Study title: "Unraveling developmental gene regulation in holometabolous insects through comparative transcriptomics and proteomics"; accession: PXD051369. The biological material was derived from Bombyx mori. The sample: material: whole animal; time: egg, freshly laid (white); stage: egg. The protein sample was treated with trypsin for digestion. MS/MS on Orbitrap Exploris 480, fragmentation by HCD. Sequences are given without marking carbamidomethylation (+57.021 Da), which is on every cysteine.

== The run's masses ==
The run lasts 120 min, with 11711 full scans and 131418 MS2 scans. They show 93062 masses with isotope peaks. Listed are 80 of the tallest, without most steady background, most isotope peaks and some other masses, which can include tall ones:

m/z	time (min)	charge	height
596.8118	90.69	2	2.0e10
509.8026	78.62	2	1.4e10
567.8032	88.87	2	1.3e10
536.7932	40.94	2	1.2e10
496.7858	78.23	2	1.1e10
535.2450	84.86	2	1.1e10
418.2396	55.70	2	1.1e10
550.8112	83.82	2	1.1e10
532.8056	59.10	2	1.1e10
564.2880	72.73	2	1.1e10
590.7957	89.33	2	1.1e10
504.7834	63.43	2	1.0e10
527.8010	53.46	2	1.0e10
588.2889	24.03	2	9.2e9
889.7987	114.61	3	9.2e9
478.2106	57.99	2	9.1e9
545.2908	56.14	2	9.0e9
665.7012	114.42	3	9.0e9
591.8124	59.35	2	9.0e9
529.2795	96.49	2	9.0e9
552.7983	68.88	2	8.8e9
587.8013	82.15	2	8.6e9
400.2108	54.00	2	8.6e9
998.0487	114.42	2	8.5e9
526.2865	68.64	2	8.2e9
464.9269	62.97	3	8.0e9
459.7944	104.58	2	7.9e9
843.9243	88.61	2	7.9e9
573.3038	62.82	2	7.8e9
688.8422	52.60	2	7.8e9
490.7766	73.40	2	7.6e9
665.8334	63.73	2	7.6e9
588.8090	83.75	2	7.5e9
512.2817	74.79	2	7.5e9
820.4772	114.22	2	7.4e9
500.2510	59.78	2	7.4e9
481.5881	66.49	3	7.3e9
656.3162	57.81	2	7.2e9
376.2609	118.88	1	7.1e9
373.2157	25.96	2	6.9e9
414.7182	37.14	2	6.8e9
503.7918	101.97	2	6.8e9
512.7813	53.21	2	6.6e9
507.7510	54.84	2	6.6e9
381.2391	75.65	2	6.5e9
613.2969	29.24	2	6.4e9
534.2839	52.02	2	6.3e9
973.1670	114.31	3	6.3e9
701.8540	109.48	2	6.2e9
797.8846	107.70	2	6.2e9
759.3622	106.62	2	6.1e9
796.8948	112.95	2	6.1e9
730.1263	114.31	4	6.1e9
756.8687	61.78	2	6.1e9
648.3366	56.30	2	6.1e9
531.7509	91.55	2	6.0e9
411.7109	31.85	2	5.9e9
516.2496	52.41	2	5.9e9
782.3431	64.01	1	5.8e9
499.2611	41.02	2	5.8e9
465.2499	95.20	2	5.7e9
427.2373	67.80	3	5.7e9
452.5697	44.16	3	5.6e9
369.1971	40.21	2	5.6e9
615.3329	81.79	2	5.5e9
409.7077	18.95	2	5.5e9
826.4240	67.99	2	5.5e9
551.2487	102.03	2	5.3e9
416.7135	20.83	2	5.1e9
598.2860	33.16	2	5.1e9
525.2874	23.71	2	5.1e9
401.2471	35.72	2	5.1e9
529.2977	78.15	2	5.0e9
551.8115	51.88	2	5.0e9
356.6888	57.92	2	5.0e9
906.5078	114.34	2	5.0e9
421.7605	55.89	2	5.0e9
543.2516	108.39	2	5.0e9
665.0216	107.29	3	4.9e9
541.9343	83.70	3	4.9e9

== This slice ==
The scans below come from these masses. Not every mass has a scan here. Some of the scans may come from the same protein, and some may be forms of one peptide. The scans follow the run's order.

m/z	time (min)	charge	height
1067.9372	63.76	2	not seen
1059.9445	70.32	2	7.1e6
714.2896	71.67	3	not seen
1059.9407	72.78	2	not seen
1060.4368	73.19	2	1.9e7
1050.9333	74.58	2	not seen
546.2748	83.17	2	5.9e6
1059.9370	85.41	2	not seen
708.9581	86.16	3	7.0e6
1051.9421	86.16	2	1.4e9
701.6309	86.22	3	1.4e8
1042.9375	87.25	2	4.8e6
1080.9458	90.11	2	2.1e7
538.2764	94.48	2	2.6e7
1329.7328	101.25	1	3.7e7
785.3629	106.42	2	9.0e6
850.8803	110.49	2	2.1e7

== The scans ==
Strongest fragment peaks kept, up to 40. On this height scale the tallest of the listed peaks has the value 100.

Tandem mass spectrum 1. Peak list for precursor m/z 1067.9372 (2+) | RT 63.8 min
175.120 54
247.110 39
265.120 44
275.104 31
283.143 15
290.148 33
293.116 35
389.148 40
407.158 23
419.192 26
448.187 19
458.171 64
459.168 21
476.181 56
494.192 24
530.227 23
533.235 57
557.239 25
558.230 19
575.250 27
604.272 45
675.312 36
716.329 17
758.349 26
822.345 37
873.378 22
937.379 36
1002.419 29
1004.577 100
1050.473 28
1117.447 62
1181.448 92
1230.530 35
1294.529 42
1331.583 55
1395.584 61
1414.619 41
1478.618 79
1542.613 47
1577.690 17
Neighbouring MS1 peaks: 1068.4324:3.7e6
Ranking:
* EYNSVM[Oxidation]TLDEDM[Oxidation]AANEDR (very high, 99%)
From: Low molecular mass lipoprotein PBMHP-6 (P09334)
Labelled peaks: 175.120 [y1] | 265.120 [a2] | 275.104 [b2-H2O] | 290.148 [y2] | 293.116 [b2] | 389.148 [b3-H2O] | 407.158 [b3] | 419.192 [y3] | 448.187 [internal NSVM[Oxidation]] | 476.181 [b4-H2O] | 494.192 [b4] | 533.235 [y4] | 575.250 [b5-H2O] | 604.272 [y5] | 675.312 [y6] | 758.349 [y7-CH4SO] | 822.345 [y7] | 873.378 [y8-CH4SO] | 937.379 [y8] | 1002.419 [y9-CH4SO] | 1117.447 [y10-CH4SO] | 1181.448 [y10] | 1230.530 [y11-CH4SO] | 1294.529 [y11] | 1331.583 [y12-CH4SO] | 1395.584 [y12] | 1478.618 [y13-CH4SO] | 1542.613 [y13] | 1577.690 [y14-CH4SO]

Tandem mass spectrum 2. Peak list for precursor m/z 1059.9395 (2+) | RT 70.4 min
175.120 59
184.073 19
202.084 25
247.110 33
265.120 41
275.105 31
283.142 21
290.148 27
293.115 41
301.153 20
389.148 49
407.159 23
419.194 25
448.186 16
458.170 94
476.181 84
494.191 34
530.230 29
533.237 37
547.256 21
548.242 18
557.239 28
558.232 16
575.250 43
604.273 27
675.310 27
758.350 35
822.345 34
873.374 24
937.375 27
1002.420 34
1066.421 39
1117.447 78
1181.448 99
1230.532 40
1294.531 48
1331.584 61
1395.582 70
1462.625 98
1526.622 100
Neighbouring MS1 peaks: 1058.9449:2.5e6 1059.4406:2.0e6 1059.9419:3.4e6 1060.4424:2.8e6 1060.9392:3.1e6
Compared with scan 1, the neutral mass is about 16.00 Da lighter. Recurring here: scan 1's y4, y5, y6, y7, y8, y10, y11 and y12. Shifted by that mass: scan 1's y13 to 1526.622.
Ranking:
* EYNSVMTLDEDM[Oxidation]AANEDR (very high, 99%)
From: Low molecular mass lipoprotein PBMHP-6 (P09334)
Labelled peaks: 175.120 [y1] | 184.073 [internal NS-H2O] | 202.084 [internal NS] | 265.120 [a2] | 275.105 [b2-H2O] | 283.142 [internal NSV-H2O] | 290.148 [y2] | 293.115 [b2] | 301.153 [internal NSV] | 389.148 [b3-H2O] | 407.159 [b3] | 419.194 [y3] | 476.181 [b4-H2O] | 494.191 [b4] | 533.237 [y4] | 575.250 [b5-H2O] | 604.273 [y5] | 675.310 [y6] | 758.350 [y7-CH4SO] | 822.345 [y7] | 873.374 [y8-CH4SO] | 937.375 [y8] | 1002.420 [y9-CH4SO] | 1066.421 [y9] | 1117.447 [y10-CH4SO] | 1181.448 [y10] | 1230.532 [y11-CH4SO] | 1294.531 [y11] | 1331.584 [y12-CH4SO] | 1395.582 [y12] | 1462.625 [y13-CH4SO] | 1526.622 [y13]

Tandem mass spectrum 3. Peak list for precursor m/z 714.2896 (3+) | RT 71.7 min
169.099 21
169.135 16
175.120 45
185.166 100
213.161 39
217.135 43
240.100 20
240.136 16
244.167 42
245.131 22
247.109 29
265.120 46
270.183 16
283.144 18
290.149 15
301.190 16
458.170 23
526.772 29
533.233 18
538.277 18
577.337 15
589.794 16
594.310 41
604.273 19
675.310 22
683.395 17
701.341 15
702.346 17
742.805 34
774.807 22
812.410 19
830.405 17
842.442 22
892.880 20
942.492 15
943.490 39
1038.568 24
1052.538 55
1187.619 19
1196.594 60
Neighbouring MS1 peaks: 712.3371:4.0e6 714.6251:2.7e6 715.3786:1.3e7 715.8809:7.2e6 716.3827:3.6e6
Ranking:
* EYNSVMTLDEDM[Oxidation]AANEDR, carrying a sodium ion in place of a proton (+21.982 Da) at an undetermined site (very low, 20%)
* EYNSVM[Oxidation]TLDEDMAANEDR plus a sodium ion in place of a proton (+21.982 Da), site not determined (very low, 20%)
From: Low molecular mass lipoprotein PBMHP-6 (P09334), if the peptide is right
Labelled peaks (first sequence): 175.120 [y1] | 265.120 [a2] | 290.149 [y2] | 533.233 [y4] | 604.273 [y5] | 675.310 [y6] | 742.805 [y13-CH4SO 2+] | 774.807 [y13 2+]

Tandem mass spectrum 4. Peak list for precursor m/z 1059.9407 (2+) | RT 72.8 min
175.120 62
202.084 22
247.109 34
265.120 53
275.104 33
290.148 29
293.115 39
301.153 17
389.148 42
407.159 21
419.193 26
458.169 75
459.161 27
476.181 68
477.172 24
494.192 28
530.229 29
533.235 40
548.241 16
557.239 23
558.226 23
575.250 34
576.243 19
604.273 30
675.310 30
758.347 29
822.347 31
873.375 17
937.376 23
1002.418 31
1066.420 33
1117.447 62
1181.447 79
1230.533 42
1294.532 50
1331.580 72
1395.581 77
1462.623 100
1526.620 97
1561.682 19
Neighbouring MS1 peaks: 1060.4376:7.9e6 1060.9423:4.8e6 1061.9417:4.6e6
The same precursor as scan 2, but 2 min later. The peaks in common include scan 2's y6, y7, y8, y9, y10, y11, y12 and y13.
Ranking:
* EYNSVMTLDEDM[Oxidation]AANEDR (very high, 99%)
From: Low molecular mass lipoprotein PBMHP-6 (P09334)
Labelled peaks: 175.120 [y1] | 202.084 [internal NS] | 265.120 [a2] | 275.104 [b2-H2O] | 290.148 [y2] | 293.115 [b2] | 301.153 [internal NSV] | 389.148 [b3-H2O] | 407.159 [b3] | 419.193 [y3] | 476.181 [b4-H2O] | 494.192 [b4] | 533.235 [y4] | 575.250 [b5-H2O] | 604.273 [y5] | 675.310 [y6] | 758.347 [y7-CH4SO] | 822.347 [y7] | 873.375 [y8-CH4SO] | 937.376 [y8] | 1002.418 [y9-CH4SO] | 1066.420 [y9] | 1117.447 [y10-CH4SO] | 1181.447 [y10] | 1230.533 [y11-CH4SO] | 1294.532 [y11] | 1331.580 [y12-CH4SO] | 1395.581 [y12] | 1462.623 [y13-CH4SO] | 1526.620 [y13] | 1561.682 [y14-CH4SO]

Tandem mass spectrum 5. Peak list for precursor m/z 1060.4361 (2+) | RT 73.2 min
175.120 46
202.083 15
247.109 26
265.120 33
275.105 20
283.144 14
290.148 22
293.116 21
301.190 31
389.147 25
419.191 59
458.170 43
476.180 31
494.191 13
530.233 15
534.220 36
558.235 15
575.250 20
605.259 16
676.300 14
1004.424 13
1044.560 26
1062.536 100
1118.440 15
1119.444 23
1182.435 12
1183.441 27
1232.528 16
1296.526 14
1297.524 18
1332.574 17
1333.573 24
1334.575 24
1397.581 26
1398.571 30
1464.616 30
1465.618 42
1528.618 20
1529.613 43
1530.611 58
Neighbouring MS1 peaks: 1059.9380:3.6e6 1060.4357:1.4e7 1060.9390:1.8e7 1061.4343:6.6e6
Against scan 4, the neutral mass is about 0.99 Da heavier. The peaks in common include scan 4's b2, b4, y1, y2 and y3. Moved by the same mass: that scan's y4 to 534.220, y5 to 605.259, y6 to 676.300, y10 to 1182.435.
Ranking:
* EYNSVMTLDEDM[Oxidation]AAN[Deamidated]EDR (high, 95%)
From: Low molecular mass lipoprotein PBMHP-6 (P09334)
Labelled peaks: 175.120 [y1] | 265.120 [a2] | 275.105 [b2-H2O] | 290.148 [y2] | 293.116 [b2] | 389.147 [b3-H2O] | 419.191 [y3] | 476.180 [b4-H2O] | 494.191 [b4] | 534.220 [y4] | 575.250 [b5-H2O] | 605.259 [y5] | 676.300 [y6] | 1118.440 [y10-CH4SO] | 1182.435 [y10] | 1297.524 [b11] | 1332.574 [y12-CH4SO] | 1333.573 [y12-CH4SO 13C] | 1334.575 [y12-CH4SO 13C2]

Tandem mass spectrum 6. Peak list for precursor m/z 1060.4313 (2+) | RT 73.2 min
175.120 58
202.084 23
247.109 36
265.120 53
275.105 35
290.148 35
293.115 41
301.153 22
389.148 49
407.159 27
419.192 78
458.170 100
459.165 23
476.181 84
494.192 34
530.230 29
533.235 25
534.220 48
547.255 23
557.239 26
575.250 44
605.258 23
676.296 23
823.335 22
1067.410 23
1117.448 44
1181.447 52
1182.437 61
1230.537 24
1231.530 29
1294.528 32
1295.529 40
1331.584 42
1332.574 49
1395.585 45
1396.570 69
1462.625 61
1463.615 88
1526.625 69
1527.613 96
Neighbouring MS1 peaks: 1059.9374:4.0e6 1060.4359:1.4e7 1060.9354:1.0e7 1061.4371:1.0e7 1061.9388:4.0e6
The same precursor as scan 5 and at about the same time. Recurring here: that scan's b4, y1, y2, y3, y4, y5, y6 and y10.
Ranking:
* EYNSVMTLDEDM[Oxidation]AAN[Deamidated]EDR (very high, 98%)
From: Low molecular mass lipoprotein PBMHP-6 (P09334)
Labelled peaks: 175.120 [y1] | 202.084 [internal NS] | 265.120 [a2] | 275.105 [b2-H2O] | 290.148 [y2] | 293.115 [b2] | 301.153 [internal NSV] | 389.148 [b3-H2O] | 407.159 [b3] | 419.192 [y3] | 476.181 [b4-H2O] | 494.192 [b4] | 534.220 [y4] | 575.250 [b5-H2O] | 605.258 [y5] | 676.296 [y6] | 823.335 [y7] | 1067.410 [y9] | 1182.437 [y10] | 1295.529 [y11] | 1332.574 [y12-CH4SO] | 1396.570 [y12] | 1463.615 [y13-CH4SO] | 1527.613 [y13]

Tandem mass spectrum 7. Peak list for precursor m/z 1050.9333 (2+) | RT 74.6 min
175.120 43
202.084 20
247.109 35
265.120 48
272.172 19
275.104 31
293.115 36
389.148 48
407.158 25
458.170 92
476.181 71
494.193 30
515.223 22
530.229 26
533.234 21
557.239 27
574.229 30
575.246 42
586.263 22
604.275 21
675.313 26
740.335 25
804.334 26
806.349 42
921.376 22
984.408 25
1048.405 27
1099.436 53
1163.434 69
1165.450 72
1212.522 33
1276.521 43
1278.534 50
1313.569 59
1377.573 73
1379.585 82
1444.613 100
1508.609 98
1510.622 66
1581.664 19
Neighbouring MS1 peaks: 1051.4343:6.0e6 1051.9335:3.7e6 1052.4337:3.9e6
Ranking: unknown

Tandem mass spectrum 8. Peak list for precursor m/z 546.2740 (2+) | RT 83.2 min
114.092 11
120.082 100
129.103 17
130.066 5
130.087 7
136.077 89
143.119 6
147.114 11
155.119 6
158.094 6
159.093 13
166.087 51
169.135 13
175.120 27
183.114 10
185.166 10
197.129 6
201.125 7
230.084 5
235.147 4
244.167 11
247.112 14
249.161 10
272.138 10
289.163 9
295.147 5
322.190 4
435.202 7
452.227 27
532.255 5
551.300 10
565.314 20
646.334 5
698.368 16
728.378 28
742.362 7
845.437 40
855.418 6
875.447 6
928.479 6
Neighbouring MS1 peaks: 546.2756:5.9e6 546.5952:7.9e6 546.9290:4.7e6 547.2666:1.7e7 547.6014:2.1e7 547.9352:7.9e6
Ranking:
* VM[Oxidation]FFVYNR (very high, 99%)
From: Low molecular mass lipoprotein PBMHP-6 (P09334)
Labelled peaks: 120.082 [imm F] | 136.077 [imm Y] | 158.094 [y1-NH3] | 175.120 [y1] | 183.114 [b2-CH4SO] | 247.112 [b2] | 272.138 [y2-NH3] | 289.163 [y2] | 295.147 [internal FF] | 435.202 [y3-NH3] | 452.227 [y3] | 551.300 [y4] | 698.368 [y5] | 845.437 [y6] | 928.479 [y7-CH4SO]

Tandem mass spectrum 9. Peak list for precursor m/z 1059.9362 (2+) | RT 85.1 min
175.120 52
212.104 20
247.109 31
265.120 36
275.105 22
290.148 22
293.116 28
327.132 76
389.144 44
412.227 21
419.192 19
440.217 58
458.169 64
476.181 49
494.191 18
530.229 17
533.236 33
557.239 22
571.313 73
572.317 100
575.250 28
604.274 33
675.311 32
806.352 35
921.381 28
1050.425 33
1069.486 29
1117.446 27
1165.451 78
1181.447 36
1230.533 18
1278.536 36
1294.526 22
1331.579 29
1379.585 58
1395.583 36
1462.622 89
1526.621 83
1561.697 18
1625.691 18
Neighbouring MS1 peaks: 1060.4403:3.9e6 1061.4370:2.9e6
Same precursor as scan 2, but 15 min later. A modification may sit on another residue here, which would move the fragments between the two sites. Recurring here: scan 2's b4, y1, y2, y3, y4, y5, y6 and y13.
Ranking:
* EYNSVM[Oxidation]TLDEDMAANEDR (very high, 99%)
From: Low molecular mass lipoprotein PBMHP-6 (P09334)
Labelled peaks: 175.120 [y1] | 265.120 [a2] | 275.105 [b2-H2O] | 290.148 [y2] | 293.116 [b2] | 389.144 [b3-H2O] | 419.192 [y3] | 476.181 [b4-H2O] | 494.191 [b4] | 533.236 [y4] | 575.250 [b5-H2O] | 604.274 [y5] | 675.311 [y6] | 806.352 [y7] | 921.381 [y8] | 1050.425 [y9] | 1165.451 [y10] | 1278.536 [y11] | 1379.585 [y12] | 1462.622 [y13-CH4SO] | 1526.621 [y13] | 1561.697 [y14-CH4SO] | 1625.691 [y14]

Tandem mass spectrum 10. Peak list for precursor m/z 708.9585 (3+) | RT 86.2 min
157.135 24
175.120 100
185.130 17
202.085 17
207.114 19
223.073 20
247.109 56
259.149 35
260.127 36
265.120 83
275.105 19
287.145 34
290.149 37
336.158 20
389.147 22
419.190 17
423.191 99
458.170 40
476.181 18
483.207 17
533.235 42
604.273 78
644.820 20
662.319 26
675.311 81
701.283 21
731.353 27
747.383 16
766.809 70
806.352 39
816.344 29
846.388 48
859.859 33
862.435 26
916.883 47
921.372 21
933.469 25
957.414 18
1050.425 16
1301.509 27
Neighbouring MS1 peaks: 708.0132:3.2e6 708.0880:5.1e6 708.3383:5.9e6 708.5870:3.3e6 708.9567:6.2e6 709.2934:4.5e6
Against scan 4, this peptide measures about 5.99 Da heavier. Shared peaks include scan 4's y1, y2, y3, y4, y5 and y6.
Ranking:
* EYNSVMTLDEDMAANEDR with a sodium ion in place of a proton (+21.982 Da); the site is not settled (high, 90%)
From: Low molecular mass lipoprotein PBMHP-6 (P09334)
Labelled peaks: 175.120 [y1] | 202.085 [internal NS] | 265.120 [a2] | 275.105 [b2-H2O] | 290.149 [y2] | 389.147 [b3-H2O] | 419.190 [y3] | 476.181 [b4-H2O] | 533.235 [y4] | 604.273 [y5] | 675.311 [y6] | 701.283 [y12 2+] | 766.809 [y13 2+] | 806.352 [y7] | 816.344 [y14 2+] | 859.859 [y15 2+] | 916.883 [y16 2+] | 1050.425 [y9] | 1301.509 [b11-H2O]

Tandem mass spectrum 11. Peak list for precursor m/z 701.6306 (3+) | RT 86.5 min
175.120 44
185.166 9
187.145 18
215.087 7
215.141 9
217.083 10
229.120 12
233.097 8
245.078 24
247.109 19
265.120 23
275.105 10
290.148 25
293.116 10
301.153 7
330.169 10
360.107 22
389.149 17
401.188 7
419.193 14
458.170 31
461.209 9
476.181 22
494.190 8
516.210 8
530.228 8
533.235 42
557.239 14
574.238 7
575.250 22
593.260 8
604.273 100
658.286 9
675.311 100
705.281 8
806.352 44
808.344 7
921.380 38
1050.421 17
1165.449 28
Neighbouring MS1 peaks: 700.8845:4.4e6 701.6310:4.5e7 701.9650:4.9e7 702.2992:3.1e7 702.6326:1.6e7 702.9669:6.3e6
Relative to scan 9, the neutral mass is about 15.99 Da lighter. The peaks in common include that scan's y3, y4, y5, y6, y7, y8, y9 and y10.
Ranking:
* EYNSVMTLDEDMAANEDR (very high, 99%)
From: Low molecular mass lipoprotein PBMHP-6 (P09334)
Labelled peaks: 175.120 [y1] | 187.145 [internal TL-CO] | 215.087 [internal MT-H2O] | 215.141 [internal TL] | 217.083 [internal DE-CO] | 229.120 [internal LD] | 233.097 [internal MT] | 245.078 [internal DE] | 265.120 [a2] | 275.105 [b2-H2O] | 290.148 [y2] | 293.116 [b2] | 301.153 [internal NSV] | 330.169 [internal TLD] | 360.107 [internal DED] | 389.149 [b3-H2O] | 419.193 [y3] | 461.209 [internal MTLD] | 476.181 [b4-H2O] | 494.190 [b4] | 516.210 [y4-NH3] | 533.235 [y4] | 575.250 [b5-H2O] | 593.260 [b5] | 604.273 [y5] | 658.286 [y6-NH3] | 675.311 [y6] | 806.352 [y7] | 921.380 [y8] | 1050.421 [y9] | 1165.449 [y10]

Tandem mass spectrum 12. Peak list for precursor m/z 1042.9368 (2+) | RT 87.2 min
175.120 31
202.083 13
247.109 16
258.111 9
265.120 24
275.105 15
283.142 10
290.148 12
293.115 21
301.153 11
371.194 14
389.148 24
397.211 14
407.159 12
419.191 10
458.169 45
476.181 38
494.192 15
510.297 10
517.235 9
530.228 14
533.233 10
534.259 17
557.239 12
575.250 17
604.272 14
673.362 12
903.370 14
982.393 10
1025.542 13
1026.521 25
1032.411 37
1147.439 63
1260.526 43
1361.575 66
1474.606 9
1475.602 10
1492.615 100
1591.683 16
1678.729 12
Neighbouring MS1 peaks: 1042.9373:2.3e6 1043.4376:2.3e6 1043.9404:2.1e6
Against scan 11, the neutral mass is about 18.01 Da lighter. The peaks in common include that scan's b2, b4, y1, y2, y3, y4 and y5. Shifted by that mass: scan 11's y8 to 903.370, y9 to 1032.411, y10 to 1147.439.
Ranking:
* EYNSVMTLDED[Dehydrated]MAANEDR (high, 85%)
From: Low molecular mass lipoprotein PBMHP-6 (P09334)
Labelled peaks: 175.120 [y1] | 202.083 [internal NS] | 265.120 [a2] | 275.105 [b2-H2O] | 283.142 [internal NSV-H2O] | 290.148 [y2] | 293.115 [b2] | 301.153 [internal NSV] | 389.148 [b3-H2O] | 407.159 [b3] | 419.191 [y3] | 476.181 [b4-H2O] | 494.192 [b4] | 533.233 [y4] | 575.250 [b5-H2O] | 604.272 [y5] | 903.370 [y8] | 1032.411 [y9] | 1147.439 [y10] | 1260.526 [y11] | 1361.575 [y12] | 1474.606 [y13-H2O] | 1475.602 [y13-H2O 13C] | 1492.615 [y13] | 1591.683 [y14] | 1678.729 [y15]

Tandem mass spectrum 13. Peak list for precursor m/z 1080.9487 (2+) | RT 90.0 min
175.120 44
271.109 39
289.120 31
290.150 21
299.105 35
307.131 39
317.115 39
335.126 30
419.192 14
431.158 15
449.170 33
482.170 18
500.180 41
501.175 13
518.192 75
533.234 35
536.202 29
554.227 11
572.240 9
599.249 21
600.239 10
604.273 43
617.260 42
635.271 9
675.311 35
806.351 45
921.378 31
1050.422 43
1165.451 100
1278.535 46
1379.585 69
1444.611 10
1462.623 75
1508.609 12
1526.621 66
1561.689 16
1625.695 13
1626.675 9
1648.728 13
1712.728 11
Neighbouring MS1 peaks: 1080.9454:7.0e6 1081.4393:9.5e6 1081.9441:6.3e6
Against scan 1, this peptide measures about 26.02 Da heavier. Recurring here: scan 1's y1, y2, y3, y4, y5 and y6.
Ranking:
* [Acetyl]-EYNSVM[Oxidation]TLDEDMAANEDR (moderate, 70%)
From: Low molecular mass lipoprotein PBMHP-6 (P09334), if the peptide is right
Labelled peaks: 175.120 [y1] | 290.150 [y2] | 307.131 [a2] | 317.115 [b2-H2O] | 335.126 [b2] | 419.192 [y3] | 431.158 [b3-H2O] | 449.170 [b3] | 518.192 [b4-H2O] | 533.234 [y4] | 536.202 [b4] | 604.273 [y5] | 617.260 [b5-H2O] | 635.271 [b5] | 675.311 [y6] | 806.351 [y7] | 921.378 [y8] | 1050.422 [y9] | 1165.451 [y10] | 1278.535 [y11] | 1379.585 [y12] | 1462.623 [y13-CH4SO] | 1508.609 [y13-H2O] | 1526.621 [y13] | 1561.689 [y14-CH4SO] | 1625.695 [y14] | 1648.728 [y15-CH4SO] | 1712.728 [y15]

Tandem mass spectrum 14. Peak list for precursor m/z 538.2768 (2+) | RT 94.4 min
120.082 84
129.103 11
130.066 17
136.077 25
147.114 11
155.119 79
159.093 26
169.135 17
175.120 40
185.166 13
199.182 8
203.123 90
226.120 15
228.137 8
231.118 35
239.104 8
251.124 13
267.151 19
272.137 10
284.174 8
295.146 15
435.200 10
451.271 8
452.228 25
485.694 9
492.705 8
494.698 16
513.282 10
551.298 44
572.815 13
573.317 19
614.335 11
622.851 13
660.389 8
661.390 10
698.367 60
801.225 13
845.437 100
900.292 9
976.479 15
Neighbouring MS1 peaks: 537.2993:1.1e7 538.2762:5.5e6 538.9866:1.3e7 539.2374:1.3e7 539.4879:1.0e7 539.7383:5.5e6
Compared with scan 8, the neutral mass is about 15.99 Da lighter. The peaks in common include that scan's y1, y3, y4, y5 and y6. Shifted by that mass: that scan's b2 to 231.118.
Ranking:
* VMFFVYNR (very high, 99%)
From: Low molecular mass lipoprotein PBMHP-6 (P09334)
Labelled peaks: 120.082 [imm F] | 136.077 [imm Y] | 175.120 [y1] | 203.123 [a2] | 231.118 [b2] | 267.151 [internal FF-CO] | 272.137 [y2-NH3] | 295.146 [internal FF] | 435.200 [y3-NH3] | 452.228 [y3] | 551.298 [y4] | 698.367 [y5] | 845.437 [y6] | 976.479 [y7]

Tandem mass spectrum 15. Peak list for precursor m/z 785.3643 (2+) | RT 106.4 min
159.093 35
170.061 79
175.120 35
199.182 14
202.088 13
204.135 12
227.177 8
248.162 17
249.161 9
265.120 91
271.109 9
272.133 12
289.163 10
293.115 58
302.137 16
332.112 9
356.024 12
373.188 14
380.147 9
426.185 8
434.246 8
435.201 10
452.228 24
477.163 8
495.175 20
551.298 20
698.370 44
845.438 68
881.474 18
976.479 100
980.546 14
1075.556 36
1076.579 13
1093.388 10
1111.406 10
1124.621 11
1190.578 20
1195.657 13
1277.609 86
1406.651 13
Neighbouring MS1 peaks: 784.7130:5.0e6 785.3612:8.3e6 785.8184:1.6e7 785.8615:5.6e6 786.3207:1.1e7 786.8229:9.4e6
Against scan 14, the neutral mass is about 494.17 Da heavier. Shared peaks include scan 14's y1, y3, y4, y5, y6 and y7.
Ranking:
* YESDVMFFVYNR (very high, 99%)
From: Low molecular mass lipoprotein PBMHP-6 (P09334)
Labelled peaks: 175.120 [y1] | 265.120 [a2] | 289.163 [y2] | 293.115 [b2] | 302.137 [internal SDV] | 332.112 [internal ESD] | 380.147 [b3] | 426.185 [internal MFF] | 435.201 [y3-NH3] | 452.228 [y3] | 477.163 [b4-H2O] | 495.175 [b4] | 551.298 [y4] | 698.370 [y5] | 845.438 [y6] | 976.479 [y7] | 1075.556 [y8] | 1190.578 [y9] | 1277.609 [y10] | 1406.651 [y11]

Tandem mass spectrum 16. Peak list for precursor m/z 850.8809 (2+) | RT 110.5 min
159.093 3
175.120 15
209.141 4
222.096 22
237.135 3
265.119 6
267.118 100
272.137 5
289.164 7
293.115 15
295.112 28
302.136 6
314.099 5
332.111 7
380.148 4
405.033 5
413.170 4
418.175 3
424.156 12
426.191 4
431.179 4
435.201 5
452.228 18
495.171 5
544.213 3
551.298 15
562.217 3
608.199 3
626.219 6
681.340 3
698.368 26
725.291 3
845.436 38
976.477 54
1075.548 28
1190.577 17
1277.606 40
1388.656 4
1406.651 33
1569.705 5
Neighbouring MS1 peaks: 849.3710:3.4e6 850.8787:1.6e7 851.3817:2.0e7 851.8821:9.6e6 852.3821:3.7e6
Compared with scan 15, the neutral mass is about 131.03 Da heavier. Shared peaks include scan 15's y4, y5, y6, y7, y8, y9, y10 and y11. Moved by the same mass: scan 15's b2 to 424.156 (b3 here), b4 to 626.219 (b5 here).
Ranking:
* MYESDVMFFVYNR (very high, 99%)
From: Low molecular mass lipoprotein PBMHP-6 (P09334)
Labelled peaks: 175.120 [y1] | 265.119 [internal YE-CO] | 267.118 [a2] | 272.137 [y2-NH3] | 289.164 [y2] | 293.115 [internal YE] | 295.112 [b2] | 302.136 [internal SDV] | 314.099 [internal ESD-H2O] | 332.111 [internal ESD] | 380.148 [internal YES] | 424.156 [b3] | 431.179 [internal ESDV] | 435.201 [y3-NH3] | 452.228 [y3] | 551.298 [y4] | 626.219 [b5] | 681.340 [y5-NH3] | 698.368 [y5] | 725.291 [b6] | 845.436 [y6] | 976.477 [y7] | 1075.548 [y8] | 1190.577 [y9] | 1277.606 [y10] | 1406.651 [y11] | 1569.705 [y12]

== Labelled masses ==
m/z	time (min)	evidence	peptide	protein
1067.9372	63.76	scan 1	EYNSVM[Oxidation]TLDEDM[Oxidation]AANEDR	Low molecular mass lipoprotein PBMHP-6 (P09334)
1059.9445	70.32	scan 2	EYNSVMTLDEDM[Oxidation]AANEDR	Low molecular mass lipoprotein PBMHP-6 (P09334)
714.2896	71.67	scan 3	EYNSVMTLDEDM[Oxidation]AANEDR with a sodium ion in place of a proton (+21.982 Da) (unlocalised) (only a guess)	Low molecular mass lipoprotein PBMHP-6 (P09334), if the peptide is right
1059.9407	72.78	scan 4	EYNSVMTLDEDM[Oxidation]AANEDR	Low molecular mass lipoprotein PBMHP-6 (P09334)
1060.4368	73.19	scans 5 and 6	EYNSVMTLDEDM[Oxidation]AAN[Deamidated]EDR	Low molecular mass lipoprotein PBMHP-6 (P09334)
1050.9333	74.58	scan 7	unknown	-
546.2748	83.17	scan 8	VM[Oxidation]FFVYNR	Low molecular mass lipoprotein PBMHP-6 (P09334)
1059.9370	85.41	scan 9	EYNSVM[Oxidation]TLDEDMAANEDR	Low molecular mass lipoprotein PBMHP-6 (P09334)
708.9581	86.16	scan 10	EYNSVMTLDEDMAANEDR, carrying a sodium ion in place of a proton (+21.982 Da) at an undetermined site	Low molecular mass lipoprotein PBMHP-6 (P09334)
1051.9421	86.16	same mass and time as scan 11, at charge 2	EYNSVMTLDEDMAANEDR	Low molecular mass lipoprotein PBMHP-6 (P09334)
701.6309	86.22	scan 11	EYNSVMTLDEDMAANEDR	Low molecular mass lipoprotein PBMHP-6 (P09334)
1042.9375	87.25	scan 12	EYNSVMTLDED[Dehydrated]MAANEDR	Low molecular mass lipoprotein PBMHP-6 (P09334)
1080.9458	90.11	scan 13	[Acetyl]-EYNSVM[Oxidation]TLDEDMAANEDR (uncertain)	Low molecular mass lipoprotein PBMHP-6 (P09334), if the peptide is right
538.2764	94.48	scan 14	VMFFVYNR	Low molecular mass lipoprotein PBMHP-6 (P09334)
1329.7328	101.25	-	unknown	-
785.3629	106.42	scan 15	YESDVMFFVYNR	Low molecular mass lipoprotein PBMHP-6 (P09334)
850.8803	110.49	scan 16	MYESDVMFFVYNR	Low molecular mass lipoprotein PBMHP-6 (P09334)

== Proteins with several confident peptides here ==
- Scans 1, 2, 4, 5, 6, 8, 9, 10, 11, 12, 14, 15 and 16: 4 peptides of Low molecular mass lipoprotein PBMHP-6 (P09334). These scans cover residues 203-233 of its 256 residues. Scans 3 and 13 may belong here too.